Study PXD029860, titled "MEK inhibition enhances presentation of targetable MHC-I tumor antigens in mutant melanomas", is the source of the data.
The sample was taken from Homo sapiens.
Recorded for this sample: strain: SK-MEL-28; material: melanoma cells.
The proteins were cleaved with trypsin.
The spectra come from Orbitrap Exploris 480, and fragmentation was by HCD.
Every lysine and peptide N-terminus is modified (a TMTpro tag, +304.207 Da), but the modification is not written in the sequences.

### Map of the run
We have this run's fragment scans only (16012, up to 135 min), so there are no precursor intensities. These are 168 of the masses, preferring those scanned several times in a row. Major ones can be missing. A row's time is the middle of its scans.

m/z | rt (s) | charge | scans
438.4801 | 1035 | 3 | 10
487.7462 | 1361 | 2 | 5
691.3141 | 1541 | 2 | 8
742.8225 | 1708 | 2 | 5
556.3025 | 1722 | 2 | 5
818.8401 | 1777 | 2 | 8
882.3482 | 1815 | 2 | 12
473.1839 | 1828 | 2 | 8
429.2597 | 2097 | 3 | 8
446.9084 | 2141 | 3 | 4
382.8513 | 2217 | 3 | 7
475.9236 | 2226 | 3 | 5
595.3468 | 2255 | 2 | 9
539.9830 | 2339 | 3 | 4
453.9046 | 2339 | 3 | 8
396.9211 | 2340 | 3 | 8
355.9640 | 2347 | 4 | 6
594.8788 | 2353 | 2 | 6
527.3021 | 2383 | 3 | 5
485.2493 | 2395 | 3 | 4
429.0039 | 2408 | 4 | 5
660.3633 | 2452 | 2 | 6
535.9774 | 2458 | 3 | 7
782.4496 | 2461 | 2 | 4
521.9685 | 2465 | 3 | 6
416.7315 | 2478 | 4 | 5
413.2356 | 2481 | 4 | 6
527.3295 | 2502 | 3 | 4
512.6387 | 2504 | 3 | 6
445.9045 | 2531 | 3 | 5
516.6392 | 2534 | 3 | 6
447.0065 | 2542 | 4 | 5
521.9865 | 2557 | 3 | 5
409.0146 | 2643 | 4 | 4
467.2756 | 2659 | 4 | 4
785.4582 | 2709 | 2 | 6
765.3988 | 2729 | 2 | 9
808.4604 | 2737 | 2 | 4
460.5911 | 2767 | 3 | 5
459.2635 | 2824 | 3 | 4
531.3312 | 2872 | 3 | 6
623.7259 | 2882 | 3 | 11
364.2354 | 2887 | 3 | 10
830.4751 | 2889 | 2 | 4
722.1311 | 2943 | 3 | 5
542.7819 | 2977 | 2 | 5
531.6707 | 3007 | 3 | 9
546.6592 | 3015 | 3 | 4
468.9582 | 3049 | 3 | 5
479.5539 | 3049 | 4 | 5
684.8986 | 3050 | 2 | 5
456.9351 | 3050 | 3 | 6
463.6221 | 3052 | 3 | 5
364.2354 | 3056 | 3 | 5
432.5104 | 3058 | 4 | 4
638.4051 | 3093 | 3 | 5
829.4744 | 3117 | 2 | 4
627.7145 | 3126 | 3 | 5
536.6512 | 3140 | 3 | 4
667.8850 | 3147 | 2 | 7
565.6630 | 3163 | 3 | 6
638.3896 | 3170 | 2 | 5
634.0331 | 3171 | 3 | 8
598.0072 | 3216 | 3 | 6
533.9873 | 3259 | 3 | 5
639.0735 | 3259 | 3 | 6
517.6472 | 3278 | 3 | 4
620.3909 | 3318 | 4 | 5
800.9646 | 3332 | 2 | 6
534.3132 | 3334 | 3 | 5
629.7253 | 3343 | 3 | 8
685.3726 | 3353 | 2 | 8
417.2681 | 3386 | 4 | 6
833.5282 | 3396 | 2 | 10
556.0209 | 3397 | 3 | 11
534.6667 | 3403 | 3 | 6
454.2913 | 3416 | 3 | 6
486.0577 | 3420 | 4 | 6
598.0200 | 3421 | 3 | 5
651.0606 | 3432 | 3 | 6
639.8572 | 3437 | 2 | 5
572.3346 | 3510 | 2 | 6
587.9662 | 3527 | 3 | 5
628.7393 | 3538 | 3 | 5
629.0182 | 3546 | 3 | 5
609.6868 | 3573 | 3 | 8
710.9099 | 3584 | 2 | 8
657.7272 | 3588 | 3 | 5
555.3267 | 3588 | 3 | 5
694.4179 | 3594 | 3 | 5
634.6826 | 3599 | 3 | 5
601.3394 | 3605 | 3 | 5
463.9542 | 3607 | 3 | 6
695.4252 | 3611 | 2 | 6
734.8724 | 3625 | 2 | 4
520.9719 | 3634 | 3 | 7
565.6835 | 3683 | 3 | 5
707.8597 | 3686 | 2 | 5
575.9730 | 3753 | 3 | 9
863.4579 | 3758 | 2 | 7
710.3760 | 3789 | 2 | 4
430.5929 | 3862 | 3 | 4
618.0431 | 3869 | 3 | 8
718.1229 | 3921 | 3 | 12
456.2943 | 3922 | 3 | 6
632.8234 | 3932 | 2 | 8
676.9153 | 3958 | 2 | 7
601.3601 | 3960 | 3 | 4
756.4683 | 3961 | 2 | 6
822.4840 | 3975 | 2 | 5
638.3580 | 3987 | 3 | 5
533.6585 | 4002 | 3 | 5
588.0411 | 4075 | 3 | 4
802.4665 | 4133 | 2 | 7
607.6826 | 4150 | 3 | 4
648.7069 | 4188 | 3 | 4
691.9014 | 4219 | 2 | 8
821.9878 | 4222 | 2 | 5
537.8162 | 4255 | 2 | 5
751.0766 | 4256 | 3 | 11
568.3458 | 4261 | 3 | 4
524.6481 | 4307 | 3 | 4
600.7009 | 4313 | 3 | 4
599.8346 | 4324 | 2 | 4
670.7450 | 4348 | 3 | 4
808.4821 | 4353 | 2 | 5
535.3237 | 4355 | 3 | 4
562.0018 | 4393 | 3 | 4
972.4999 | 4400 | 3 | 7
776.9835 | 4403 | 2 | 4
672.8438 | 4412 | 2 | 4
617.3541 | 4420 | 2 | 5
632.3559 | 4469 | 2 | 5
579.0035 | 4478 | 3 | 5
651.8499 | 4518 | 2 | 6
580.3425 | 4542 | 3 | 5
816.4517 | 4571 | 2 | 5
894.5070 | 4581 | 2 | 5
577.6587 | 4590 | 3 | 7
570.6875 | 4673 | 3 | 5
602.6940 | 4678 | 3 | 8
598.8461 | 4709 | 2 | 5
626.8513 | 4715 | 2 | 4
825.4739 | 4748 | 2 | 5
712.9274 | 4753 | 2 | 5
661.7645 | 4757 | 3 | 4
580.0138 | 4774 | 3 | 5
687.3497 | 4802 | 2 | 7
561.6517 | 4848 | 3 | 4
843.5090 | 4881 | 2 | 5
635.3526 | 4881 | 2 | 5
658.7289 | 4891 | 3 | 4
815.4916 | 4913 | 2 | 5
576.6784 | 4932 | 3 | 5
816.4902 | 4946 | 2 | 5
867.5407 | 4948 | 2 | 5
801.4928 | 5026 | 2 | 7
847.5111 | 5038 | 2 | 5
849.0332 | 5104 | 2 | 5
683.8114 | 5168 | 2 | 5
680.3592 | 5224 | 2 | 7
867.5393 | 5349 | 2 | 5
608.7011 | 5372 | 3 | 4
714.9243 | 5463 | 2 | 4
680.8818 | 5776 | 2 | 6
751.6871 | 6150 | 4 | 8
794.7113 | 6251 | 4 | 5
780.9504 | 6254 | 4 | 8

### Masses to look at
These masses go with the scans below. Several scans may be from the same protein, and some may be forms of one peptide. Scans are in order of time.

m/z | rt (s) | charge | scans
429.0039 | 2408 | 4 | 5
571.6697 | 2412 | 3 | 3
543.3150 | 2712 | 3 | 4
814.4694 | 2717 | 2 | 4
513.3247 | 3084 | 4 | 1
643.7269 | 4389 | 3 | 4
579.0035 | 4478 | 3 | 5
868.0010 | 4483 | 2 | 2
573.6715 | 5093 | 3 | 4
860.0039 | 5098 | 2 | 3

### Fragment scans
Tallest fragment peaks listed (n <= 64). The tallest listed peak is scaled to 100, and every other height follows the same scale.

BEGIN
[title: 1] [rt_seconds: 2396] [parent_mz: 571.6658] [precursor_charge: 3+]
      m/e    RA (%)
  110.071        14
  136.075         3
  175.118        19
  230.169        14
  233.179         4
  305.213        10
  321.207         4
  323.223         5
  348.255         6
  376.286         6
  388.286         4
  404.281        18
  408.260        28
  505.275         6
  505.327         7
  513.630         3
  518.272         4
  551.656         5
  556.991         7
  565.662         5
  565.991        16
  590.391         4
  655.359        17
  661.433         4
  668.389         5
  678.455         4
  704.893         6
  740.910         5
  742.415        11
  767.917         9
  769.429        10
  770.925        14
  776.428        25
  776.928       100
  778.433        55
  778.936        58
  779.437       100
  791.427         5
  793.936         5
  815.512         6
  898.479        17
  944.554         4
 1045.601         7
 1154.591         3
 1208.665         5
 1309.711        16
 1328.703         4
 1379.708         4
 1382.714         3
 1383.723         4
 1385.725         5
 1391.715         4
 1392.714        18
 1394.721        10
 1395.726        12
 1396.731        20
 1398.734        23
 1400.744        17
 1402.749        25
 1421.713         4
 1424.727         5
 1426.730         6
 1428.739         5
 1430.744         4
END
Shortlist:
1. VTYTEHAKR: high, 99%
From: Histone H4 (H4C1, P62805)
Explained peaks:
- immonium H, 110.071
- immonium Y, 136.075
- y1, 175.118
- intact tag, 305.213
- a1, 376.286
- b1, 404.281
- y4++, 408.260
- b2, 505.327
- b6++, 518.272
- parent-H2O+++, 565.662
- parent-NH3+++, 565.991
- y2-NH3, 590.391
- y8++, 655.359
- y3-NH3, 661.433
- b3, 668.389
- y3, 678.455
- y4, 815.512
- b5, 898.479
- y5, 944.554
- y6, 1045.601
- y7, 1208.665
- y8, 1309.711

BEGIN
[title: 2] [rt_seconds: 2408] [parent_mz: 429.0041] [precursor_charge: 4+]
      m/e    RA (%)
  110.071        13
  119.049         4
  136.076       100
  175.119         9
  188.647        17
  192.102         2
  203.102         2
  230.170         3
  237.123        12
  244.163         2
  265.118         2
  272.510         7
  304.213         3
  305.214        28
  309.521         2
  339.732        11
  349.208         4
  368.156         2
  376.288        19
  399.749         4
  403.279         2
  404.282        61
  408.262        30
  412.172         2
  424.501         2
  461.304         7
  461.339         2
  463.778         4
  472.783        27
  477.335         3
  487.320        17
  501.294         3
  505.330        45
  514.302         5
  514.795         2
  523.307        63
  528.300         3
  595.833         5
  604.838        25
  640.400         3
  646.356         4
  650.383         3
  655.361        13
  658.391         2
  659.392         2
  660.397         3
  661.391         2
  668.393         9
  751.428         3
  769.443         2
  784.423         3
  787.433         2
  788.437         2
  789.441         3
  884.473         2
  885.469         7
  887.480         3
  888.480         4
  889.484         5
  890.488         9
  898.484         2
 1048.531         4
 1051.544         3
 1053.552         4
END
The same neutral mass as scan 1, at another charge and at about the same time. Recurring here: scan 1's b1, b2, b3, b5, y1, y4++ and y8++.
Shortlist:
1. VTYTEHAKR: high, 99%
From: Histone H4 (H4C1, P62805)
Explained peaks:
- immonium H, 110.071
- immonium Y, 136.076
- y1, 175.119
- internal TY-CO, 237.123
- internal TY, 265.118
- y4+++, 272.510
- y2++, 304.213
- intact tag, 305.214
- y3++, 339.732
- y6+++, 349.208
- internal TEH, 368.156
- a1, 376.288
- y4-NH3++, 399.749
- b1, 404.282
- y4++, 408.262
- parent-H2O++++, 424.501
- y5-H2O++, 463.778
- y5++, 472.783
- a2, 477.335
- b2-H2O, 487.320
- b2, 505.330
- y6-H2O++, 514.302
- y6-NH3++, 514.795
- y6++, 523.307
- y7-H2O++, 595.833
- y7++, 604.838
- a3, 640.400
- y8-H2O++, 646.356
- b3-H2O, 650.383
- y8++, 655.361
- b3, 668.393
- b4-H2O, 751.428
- b4, 769.443
- b5, 898.484

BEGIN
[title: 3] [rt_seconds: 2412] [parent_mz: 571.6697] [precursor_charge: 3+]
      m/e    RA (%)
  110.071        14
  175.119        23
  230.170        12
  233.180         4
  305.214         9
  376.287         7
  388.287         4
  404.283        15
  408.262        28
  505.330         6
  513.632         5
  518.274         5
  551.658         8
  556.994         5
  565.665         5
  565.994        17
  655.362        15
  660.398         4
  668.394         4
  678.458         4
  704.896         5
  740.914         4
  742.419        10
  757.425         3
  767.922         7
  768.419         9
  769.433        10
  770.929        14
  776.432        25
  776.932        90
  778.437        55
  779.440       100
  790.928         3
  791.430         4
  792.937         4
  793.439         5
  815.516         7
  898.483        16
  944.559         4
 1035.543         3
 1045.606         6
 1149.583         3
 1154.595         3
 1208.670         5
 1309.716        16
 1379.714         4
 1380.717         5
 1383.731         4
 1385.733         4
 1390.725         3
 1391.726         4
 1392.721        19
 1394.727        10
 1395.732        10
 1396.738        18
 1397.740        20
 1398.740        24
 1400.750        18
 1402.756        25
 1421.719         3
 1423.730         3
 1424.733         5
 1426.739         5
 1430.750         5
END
The same neutral mass as scan 2, at another charge and at about the same time. Shared peaks include that scan's b1, b2, b3, b5, y1, y4++ and y8++.
Shortlist:
1. VTYTEHAKR: high, 99%
From: Histone H4 (H4C1, P62805)
Explained peaks:
- immonium H, 110.071
- y1, 175.119
- intact tag, 305.214
- a1, 376.287
- b1, 404.283
- y4++, 408.262
- b2, 505.330
- b6++, 518.274
- parent-H2O+++, 565.665
- parent-NH3+++, 565.994
- y8++, 655.362
- b3, 668.394
- y3, 678.458
- y4, 815.516
- b5, 898.483
- y5, 944.559
- b6, 1035.543
- y6, 1045.606
- y7, 1208.670
- y8, 1309.716

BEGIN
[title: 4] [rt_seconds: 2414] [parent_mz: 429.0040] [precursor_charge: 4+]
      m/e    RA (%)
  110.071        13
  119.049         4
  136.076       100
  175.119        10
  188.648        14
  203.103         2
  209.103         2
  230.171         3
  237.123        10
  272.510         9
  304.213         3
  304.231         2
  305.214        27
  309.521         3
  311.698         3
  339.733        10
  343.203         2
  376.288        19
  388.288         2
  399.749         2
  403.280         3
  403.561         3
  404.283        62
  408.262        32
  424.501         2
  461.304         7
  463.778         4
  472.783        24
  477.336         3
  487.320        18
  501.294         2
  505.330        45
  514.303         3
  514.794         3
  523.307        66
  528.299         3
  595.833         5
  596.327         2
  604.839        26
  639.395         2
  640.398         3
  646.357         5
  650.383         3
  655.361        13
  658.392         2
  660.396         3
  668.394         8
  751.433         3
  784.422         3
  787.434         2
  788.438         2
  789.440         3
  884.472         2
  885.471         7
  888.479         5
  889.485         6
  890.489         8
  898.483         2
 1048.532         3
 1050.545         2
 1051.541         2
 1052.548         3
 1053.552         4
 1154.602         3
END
The same neutral mass as scan 3, in a different charge state and at about the same time. The peaks in common include scan 3's b1, b2, b3, b5, y1, y4++ and y8++.
Shortlist:
1. VTYTEHAKR: high, 99%
From: Histone H4 (H4C1, P62805)
Explained peaks:
- immonium H, 110.071
- immonium Y, 136.076
- y1, 175.119
- internal HA, 209.103
- y4+++, 272.510
- y2++, 304.213
- intact tag, 305.214
- y3++, 339.733
- a1, 376.288
- y4-NH3++, 399.749
- y7+++, 403.561
- b1, 404.283
- y4++, 408.262
- parent-H2O++++, 424.501
- y5-H2O++, 463.778
- y5++, 472.783
- a2, 477.336
- b2-H2O, 487.320
- b2, 505.330
- y6-H2O++, 514.303
- y6-NH3++, 514.794
- y6++, 523.307
- y7-H2O++, 595.833
- y7-NH3++, 596.327
- y7++, 604.839
- a3, 640.398
- y8-H2O++, 646.357
- b3-H2O, 650.383
- y8++, 655.361
- b3, 668.394
- b4-H2O, 751.433
- b5, 898.483

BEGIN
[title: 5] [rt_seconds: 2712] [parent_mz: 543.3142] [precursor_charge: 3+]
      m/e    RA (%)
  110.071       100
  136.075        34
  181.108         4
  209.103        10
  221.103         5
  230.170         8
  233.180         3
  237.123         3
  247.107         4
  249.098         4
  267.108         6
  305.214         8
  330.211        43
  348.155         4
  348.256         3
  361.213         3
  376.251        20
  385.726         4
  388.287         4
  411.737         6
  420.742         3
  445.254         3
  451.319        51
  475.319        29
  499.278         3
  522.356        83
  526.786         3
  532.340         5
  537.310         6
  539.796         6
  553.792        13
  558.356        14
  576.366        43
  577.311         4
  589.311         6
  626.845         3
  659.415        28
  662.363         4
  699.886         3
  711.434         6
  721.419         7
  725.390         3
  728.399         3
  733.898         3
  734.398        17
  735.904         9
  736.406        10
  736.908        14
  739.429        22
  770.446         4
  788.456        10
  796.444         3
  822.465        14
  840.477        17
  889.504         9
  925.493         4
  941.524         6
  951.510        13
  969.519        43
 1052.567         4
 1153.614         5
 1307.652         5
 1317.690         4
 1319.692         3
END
Shortlist:
1. AVTYTEHAK: high, 99%
From: Histone H4 (H4C1, P62805)
Explained peaks:
- immonium H, 110.071
- immonium Y, 136.075
- internal HA-CO, 181.108
- internal HA, 209.103
- internal EH-H2O, 249.098
- internal EH, 267.108
- intact tag, 305.214
- y3++, 330.211
- a1, 348.256
- b1, 376.251
- y4-H2O++, 385.726
- y5++, 445.254
- y1, 451.319
- b2, 475.319
- y2, 522.356
- y6++, 526.786
- parent-H2O+++, 537.310
- b7++, 553.792
- b3-H2O, 558.356
- b3, 576.366
- y7++, 577.311
- b8++, 589.311
- y8++, 626.845
- y3, 659.415
- a4, 711.434
- b4-H2O, 721.419
- b4, 739.429
- y4-H2O, 770.446
- y4, 788.456
- b5-H2O, 822.465
- b5, 840.477
- y5, 889.504
- a6, 941.524
- b6-H2O, 951.510
- b6, 969.519
- y6, 1052.567
- y7, 1153.614

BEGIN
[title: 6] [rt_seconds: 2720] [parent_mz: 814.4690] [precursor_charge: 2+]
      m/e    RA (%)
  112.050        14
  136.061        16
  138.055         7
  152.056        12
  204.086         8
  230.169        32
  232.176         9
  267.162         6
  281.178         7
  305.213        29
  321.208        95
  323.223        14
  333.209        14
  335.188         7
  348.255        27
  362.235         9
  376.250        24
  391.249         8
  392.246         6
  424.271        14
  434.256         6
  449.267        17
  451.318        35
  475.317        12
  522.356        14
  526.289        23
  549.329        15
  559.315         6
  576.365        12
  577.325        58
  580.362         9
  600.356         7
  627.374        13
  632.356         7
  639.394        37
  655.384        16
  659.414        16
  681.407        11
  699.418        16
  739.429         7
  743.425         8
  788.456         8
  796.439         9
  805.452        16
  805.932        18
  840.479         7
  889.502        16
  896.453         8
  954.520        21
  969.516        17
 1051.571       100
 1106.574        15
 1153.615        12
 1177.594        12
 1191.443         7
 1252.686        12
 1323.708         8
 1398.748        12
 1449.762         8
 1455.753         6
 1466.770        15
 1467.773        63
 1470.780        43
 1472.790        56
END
Same neutral mass as scan 5, at another charge and at about the same time. Recurring here: that scan's b5, b6, y1, y2, y3, y4, y5 and y7.
Shortlist:
1. AVTYTEHAK: high, 99%
From: Histone H4 (H4C1, P62805)
Explained peaks:
- intact tag, 305.213
- a1, 348.255
- b1, 376.250
- y1, 451.318
- b2, 475.317
- y2, 522.356
- b3, 576.365
- y3, 659.414
- b4, 739.429
- y4, 788.456
- b5, 840.479
- y5, 889.502
- b6, 969.516
- b7, 1106.574
- y7, 1153.615
- y8, 1252.686

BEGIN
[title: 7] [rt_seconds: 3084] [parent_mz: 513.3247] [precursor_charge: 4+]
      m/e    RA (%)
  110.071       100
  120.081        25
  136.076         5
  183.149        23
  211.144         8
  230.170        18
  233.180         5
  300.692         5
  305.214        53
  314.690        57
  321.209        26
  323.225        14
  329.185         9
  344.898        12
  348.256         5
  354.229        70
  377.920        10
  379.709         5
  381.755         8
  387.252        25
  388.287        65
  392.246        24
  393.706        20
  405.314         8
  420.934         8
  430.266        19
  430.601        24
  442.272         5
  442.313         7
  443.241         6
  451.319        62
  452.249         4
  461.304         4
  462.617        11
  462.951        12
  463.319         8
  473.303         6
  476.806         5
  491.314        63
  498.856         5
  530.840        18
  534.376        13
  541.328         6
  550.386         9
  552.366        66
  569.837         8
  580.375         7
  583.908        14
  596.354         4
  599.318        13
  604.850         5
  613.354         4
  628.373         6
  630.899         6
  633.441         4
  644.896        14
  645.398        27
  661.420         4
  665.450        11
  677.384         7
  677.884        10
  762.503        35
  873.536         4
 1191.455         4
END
Shortlist:
1. SVHKVEPITK: high, 99%
From: Proteasome subunit alpha type-2 (PSMA2, P25787)
Explained peaks:
- immonium H, 110.071
- internal PI-CO, 183.149
- internal PI, 211.144
- intact tag, 305.214
- b3++, 314.690
- b4+++, 354.229
- y4++, 381.755
- b5+++, 387.252
- b1, 392.246
- b6+++, 430.266
- b6+++ 13C, 430.601
- y1, 451.319
- b7+++, 462.617
- b7+++ 13C, 462.951
- a2, 463.319
- b2-H2O, 473.303
- b2, 491.314
- b4++, 530.840
- y2, 552.366
- b5++, 580.375
- b3, 628.373
- b6++, 644.896
- internal KVE, 661.420
- y3, 665.450
- y4, 762.503
- y5-H2O, 873.536

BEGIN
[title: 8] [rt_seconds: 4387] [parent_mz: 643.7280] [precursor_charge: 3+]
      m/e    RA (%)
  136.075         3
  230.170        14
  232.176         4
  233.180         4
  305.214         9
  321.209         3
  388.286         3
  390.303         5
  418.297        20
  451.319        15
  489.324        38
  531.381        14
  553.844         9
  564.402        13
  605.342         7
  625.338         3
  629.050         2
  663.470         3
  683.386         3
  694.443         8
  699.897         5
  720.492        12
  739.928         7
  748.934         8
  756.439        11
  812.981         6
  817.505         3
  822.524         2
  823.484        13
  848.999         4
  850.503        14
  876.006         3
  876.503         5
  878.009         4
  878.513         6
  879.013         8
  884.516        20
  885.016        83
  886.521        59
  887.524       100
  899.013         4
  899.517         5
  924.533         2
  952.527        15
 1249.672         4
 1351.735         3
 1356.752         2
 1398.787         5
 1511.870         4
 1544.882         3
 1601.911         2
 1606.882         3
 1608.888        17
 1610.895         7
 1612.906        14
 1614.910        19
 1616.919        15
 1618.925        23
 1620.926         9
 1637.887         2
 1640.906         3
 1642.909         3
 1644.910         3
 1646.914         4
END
Shortlist:
1. LIYEETRGVLK: high, 99%
From: Histone H4 (H4C1, P62805)
Explained peaks:
- immonium Y, 136.075
- intact tag, 305.214
- a1, 390.303
- b1, 418.297
- y1, 451.319
- y6++, 489.324
- b2, 531.381
- y7++, 553.844
- y2, 564.402
- b7++, 605.342
- b8-NH3++, 625.338
- y3, 663.470
- b9++, 683.386
- b3, 694.443
- y9++, 699.897
- y4, 720.492
- b10++, 739.928
- y10++, 756.439
- b4, 823.484
- a5, 924.533
- b5, 952.527
- b8-NH3, 1249.672
- y9, 1398.787
- y10, 1511.870

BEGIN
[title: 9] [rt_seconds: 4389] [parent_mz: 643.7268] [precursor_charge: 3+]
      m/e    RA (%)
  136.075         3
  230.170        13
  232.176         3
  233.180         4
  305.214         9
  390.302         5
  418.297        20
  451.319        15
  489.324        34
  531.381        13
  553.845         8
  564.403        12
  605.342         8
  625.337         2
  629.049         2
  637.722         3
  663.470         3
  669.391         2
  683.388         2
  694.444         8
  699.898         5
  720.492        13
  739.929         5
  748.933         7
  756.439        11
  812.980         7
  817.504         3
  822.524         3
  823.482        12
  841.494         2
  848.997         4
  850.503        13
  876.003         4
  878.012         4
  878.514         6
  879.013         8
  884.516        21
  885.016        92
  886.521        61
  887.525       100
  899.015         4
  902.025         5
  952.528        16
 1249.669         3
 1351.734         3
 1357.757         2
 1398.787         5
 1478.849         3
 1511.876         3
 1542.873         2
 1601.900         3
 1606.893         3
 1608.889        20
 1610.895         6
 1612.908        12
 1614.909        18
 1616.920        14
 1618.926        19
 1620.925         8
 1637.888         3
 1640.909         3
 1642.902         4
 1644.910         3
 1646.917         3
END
Same precursor as scan 8 and at about the same time. Shared peaks include that scan's y3, y4, y6++, y7++, y9, y9++, y10 and y10++.
Shortlist:
1. LIYEETRGVLK: high, 99%
From: Histone H4 (H4C1, P62805)
Explained peaks:
- immonium Y, 136.075
- intact tag, 305.214
- a1, 390.302
- b1, 418.297
- y1, 451.319
- y6++, 489.324
- b2, 531.381
- y7++, 553.845
- y2, 564.403
- b7++, 605.342
- b8-NH3++, 625.337
- parent-H2O+++, 637.722
- y3, 663.470
- b9++, 683.388
- b3, 694.444
- y9++, 699.898
- y4, 720.492
- b10++, 739.929
- y10++, 756.439
- b4, 823.482
- b5, 952.528
- b8-NH3, 1249.669
- y9, 1398.787
- b10, 1478.849
- y10, 1511.876

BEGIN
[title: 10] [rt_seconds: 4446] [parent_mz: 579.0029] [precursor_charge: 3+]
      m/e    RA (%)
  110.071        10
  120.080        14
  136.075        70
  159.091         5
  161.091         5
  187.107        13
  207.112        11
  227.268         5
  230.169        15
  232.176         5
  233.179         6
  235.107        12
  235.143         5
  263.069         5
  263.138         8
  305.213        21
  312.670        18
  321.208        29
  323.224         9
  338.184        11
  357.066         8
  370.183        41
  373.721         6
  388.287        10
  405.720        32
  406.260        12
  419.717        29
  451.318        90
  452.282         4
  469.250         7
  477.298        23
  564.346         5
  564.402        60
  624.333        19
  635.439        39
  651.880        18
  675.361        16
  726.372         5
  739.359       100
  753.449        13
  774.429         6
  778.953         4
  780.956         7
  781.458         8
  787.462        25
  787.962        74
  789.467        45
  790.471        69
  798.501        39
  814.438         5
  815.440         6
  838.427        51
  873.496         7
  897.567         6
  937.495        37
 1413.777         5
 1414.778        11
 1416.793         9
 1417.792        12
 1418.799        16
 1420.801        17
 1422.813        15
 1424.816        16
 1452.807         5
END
Shortlist:
1. TAM[+15.9949]DVVYALK: high, 99%
From: Histone H4 (H4C1, P62805)
Explained peaks:
- immonium Y, 136.075
- internal YA-CO, 207.112
- internal YA, 235.107
- internal VY-CO, 235.143
- internal M[+15.9949]D, 263.069
- internal VY, 263.138
- intact tag, 305.213
- b1, 406.260
- y1, 451.318
- b2, 477.298
- y2, 564.402
- b3, 624.333
- y3, 635.439
- b4-CH4SO, 675.361
- b4, 739.359
- b5-CH4SO, 774.429
- y4, 798.501
- b5, 838.427
- b6-CH4SO, 873.496
- y5, 897.567
- b6, 937.495

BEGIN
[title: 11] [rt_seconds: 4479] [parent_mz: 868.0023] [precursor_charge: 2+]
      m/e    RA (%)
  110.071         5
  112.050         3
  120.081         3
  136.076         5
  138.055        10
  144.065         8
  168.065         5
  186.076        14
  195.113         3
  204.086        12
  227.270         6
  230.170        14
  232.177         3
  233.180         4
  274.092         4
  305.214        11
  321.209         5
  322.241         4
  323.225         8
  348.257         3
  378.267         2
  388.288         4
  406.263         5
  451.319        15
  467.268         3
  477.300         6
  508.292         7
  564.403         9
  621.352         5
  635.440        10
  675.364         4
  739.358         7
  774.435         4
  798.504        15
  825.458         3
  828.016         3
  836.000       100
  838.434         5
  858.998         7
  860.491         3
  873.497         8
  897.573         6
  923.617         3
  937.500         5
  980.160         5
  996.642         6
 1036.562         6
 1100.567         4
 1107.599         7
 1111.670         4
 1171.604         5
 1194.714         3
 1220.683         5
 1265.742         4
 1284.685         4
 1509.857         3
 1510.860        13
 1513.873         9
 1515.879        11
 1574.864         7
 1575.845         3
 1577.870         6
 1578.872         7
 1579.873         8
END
The same neutral mass as scan 10, in a different charge state. Shared peaks include scan 10's b4, b5, b6, y1, y2, y3, y4 and y5.
Shortlist:
1. TAM[+15.9949]DVVYALK: high, 99%
From: Histone H4 (H4C1, P62805)
Explained peaks:
- immonium Y, 136.076
- intact tag, 305.214
- a1, 378.267
- b1, 406.263
- y1, 451.319
- b2, 477.300
- y2, 564.403
- y3, 635.440
- b4-CH4SO, 675.364
- b4, 739.358
- b5-CH4SO, 774.435
- y4, 798.504
- parent-CH4SO++, 836.000
- b5, 838.434
- parent-H2O++, 858.998
- b6-CH4SO, 873.497
- y5, 897.573
- b6, 937.500
- y6, 996.642
- b7-CH4SO, 1036.562
- b7, 1100.567
- b8-CH4SO, 1107.599
- y7, 1111.670
- b8, 1171.604
- y8-CH4SO, 1194.714
- b9-CH4SO, 1220.683
- y9-CH4SO, 1265.742
- b9, 1284.685

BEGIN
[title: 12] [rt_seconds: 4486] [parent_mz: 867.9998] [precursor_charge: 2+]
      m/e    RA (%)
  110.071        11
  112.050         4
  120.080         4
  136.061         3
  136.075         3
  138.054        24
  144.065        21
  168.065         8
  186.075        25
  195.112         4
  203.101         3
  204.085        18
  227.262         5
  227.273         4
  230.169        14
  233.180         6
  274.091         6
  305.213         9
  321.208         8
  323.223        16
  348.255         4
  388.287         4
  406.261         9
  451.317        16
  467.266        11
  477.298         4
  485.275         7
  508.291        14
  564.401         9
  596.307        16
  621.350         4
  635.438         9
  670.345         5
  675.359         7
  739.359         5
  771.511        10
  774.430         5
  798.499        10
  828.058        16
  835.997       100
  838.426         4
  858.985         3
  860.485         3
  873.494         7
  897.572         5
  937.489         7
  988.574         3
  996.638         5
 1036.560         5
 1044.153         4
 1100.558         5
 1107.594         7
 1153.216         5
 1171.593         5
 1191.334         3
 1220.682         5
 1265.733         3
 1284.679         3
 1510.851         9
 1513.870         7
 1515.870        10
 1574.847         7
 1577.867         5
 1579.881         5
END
The same neutral mass as scan 10, at another charge. The peaks in common include that scan's b4, b5, b6, y1, y2, y3, y4 and y5.
Shortlist:
1. TAM[+15.9949]DVVYALK: high, 99%
From: Histone H4 (H4C1, P62805)
Explained peaks:
- immonium Y, 136.075
- intact tag, 305.213
- b1, 406.261
- y1, 451.317
- b2, 477.298
- y2, 564.401
- y3, 635.438
- b4-CH4SO, 675.359
- b4, 739.359
- b5-CH4SO, 774.430
- y4, 798.499
- parent-CH4SO++, 835.997
- b5, 838.426
- parent-H2O++, 858.985
- b6-CH4SO, 873.494
- y5, 897.572
- b6, 937.489
- y6, 996.638
- b7-CH4SO, 1036.560
- b7, 1100.558
- b8-CH4SO, 1107.594
- b8, 1171.593
- b9-CH4SO, 1220.682
- y9-CH4SO, 1265.733
- b9, 1284.679

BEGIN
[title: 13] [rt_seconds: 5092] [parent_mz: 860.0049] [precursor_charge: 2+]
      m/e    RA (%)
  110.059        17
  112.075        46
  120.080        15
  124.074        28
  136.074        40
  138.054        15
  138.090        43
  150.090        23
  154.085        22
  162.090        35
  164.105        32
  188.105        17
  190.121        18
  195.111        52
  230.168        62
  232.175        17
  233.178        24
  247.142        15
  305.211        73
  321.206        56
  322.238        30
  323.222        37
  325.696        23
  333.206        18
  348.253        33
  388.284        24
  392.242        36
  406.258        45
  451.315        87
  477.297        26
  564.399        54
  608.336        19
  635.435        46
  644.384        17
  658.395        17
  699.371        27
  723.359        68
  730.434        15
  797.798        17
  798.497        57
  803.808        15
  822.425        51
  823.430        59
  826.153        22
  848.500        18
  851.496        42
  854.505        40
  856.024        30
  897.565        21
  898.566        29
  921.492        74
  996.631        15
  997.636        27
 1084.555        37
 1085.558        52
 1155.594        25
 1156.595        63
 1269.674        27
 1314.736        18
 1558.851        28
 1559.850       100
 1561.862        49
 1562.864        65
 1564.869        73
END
Relative to scan 12, the neutral mass is about 15.99 Da lighter. Recurring here: that scan's b1, b2, y1, y2, y3, y4, y5 and y6. Shifted by that mass: that scan's b4 to 723.359, b5 to 822.425, b6 to 921.492, b7 to 1084.555, b8 to 1155.594.
Shortlist:
1. TAMDVVYALK: high, 99%
From: Histone H4 (H4C1, P62805)
Explained peaks:
- immonium Y, 136.074
- intact tag, 305.211
- b1, 406.258
- y1, 451.315
- b2, 477.297
- y2, 564.399
- b3, 608.336
- y3, 635.435
- b4, 723.359
- y4, 798.497
- b5, 822.425
- y5, 897.565
- b6, 921.492
- y6, 996.631
- b7, 1084.555
- b8, 1155.594

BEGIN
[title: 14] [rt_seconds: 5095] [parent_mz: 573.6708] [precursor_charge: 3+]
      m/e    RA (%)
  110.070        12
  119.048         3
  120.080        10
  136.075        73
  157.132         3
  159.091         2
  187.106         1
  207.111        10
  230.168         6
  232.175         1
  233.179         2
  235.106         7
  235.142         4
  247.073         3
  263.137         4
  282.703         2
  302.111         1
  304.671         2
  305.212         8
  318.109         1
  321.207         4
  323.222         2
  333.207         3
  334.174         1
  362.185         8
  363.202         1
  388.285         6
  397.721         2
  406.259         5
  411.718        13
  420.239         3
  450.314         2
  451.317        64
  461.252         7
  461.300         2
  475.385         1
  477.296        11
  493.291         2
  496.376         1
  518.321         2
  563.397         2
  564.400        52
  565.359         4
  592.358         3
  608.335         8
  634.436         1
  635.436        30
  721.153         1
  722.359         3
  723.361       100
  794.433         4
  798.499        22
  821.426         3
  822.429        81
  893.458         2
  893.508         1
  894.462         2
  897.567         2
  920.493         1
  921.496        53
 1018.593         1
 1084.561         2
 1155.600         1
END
The same neutral mass as scan 13, in a different charge state and at about the same time. The peaks in common include that scan's b6, b7, b8, y1, y2, y3, y4 and y5.
Shortlist:
1. TAMDVVYALK: high, 99%
From: Histone H4 (H4C1, P62805)
Explained peaks:
- immonium Y, 136.075
- internal YA-CO, 207.111
- internal YA, 235.106
- internal VY-CO, 235.142
- internal MD, 247.073
- internal VY, 263.137
- y2++, 282.703
- intact tag, 305.212
- internal AMD, 318.109
- internal VYA, 334.174
- b1, 406.259
- y1, 451.317
- b2, 477.296
- y2, 564.400
- b3, 608.335
- y3, 635.436
- b4, 723.361
- a5, 794.433
- y4, 798.499
- b5, 822.429
- a6, 893.508
- y5, 897.567
- b6, 921.496
- b7, 1084.561
- b8, 1155.600

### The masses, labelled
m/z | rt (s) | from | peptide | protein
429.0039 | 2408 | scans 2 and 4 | VTYTEHAKR | H4C1
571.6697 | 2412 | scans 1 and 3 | VTYTEHAKR | H4C1
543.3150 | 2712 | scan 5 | AVTYTEHAK | H4C1
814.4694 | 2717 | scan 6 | AVTYTEHAK | H4C1
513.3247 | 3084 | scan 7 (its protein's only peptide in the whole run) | SVHKVEPITK | PSMA2 (rests on one peptide)
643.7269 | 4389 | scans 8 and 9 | LIYEETRGVLK | H4C1
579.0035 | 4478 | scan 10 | TAM[+15.9949]DVVYALK | H4C1
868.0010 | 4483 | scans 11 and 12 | TAM[+15.9949]DVVYALK | H4C1
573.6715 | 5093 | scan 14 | TAMDVVYALK | H4C1
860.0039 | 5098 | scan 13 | TAMDVVYALK | H4C1

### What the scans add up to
- Scans 1, 2, 3, 4, 5, 6, 8, 9, 10, 11, 12, 13 and 14: 4 peptides of Histone H4 (H4C1, P62805). These scans cover residues 50-60, 70-79 and 83-92 of its 103 residues.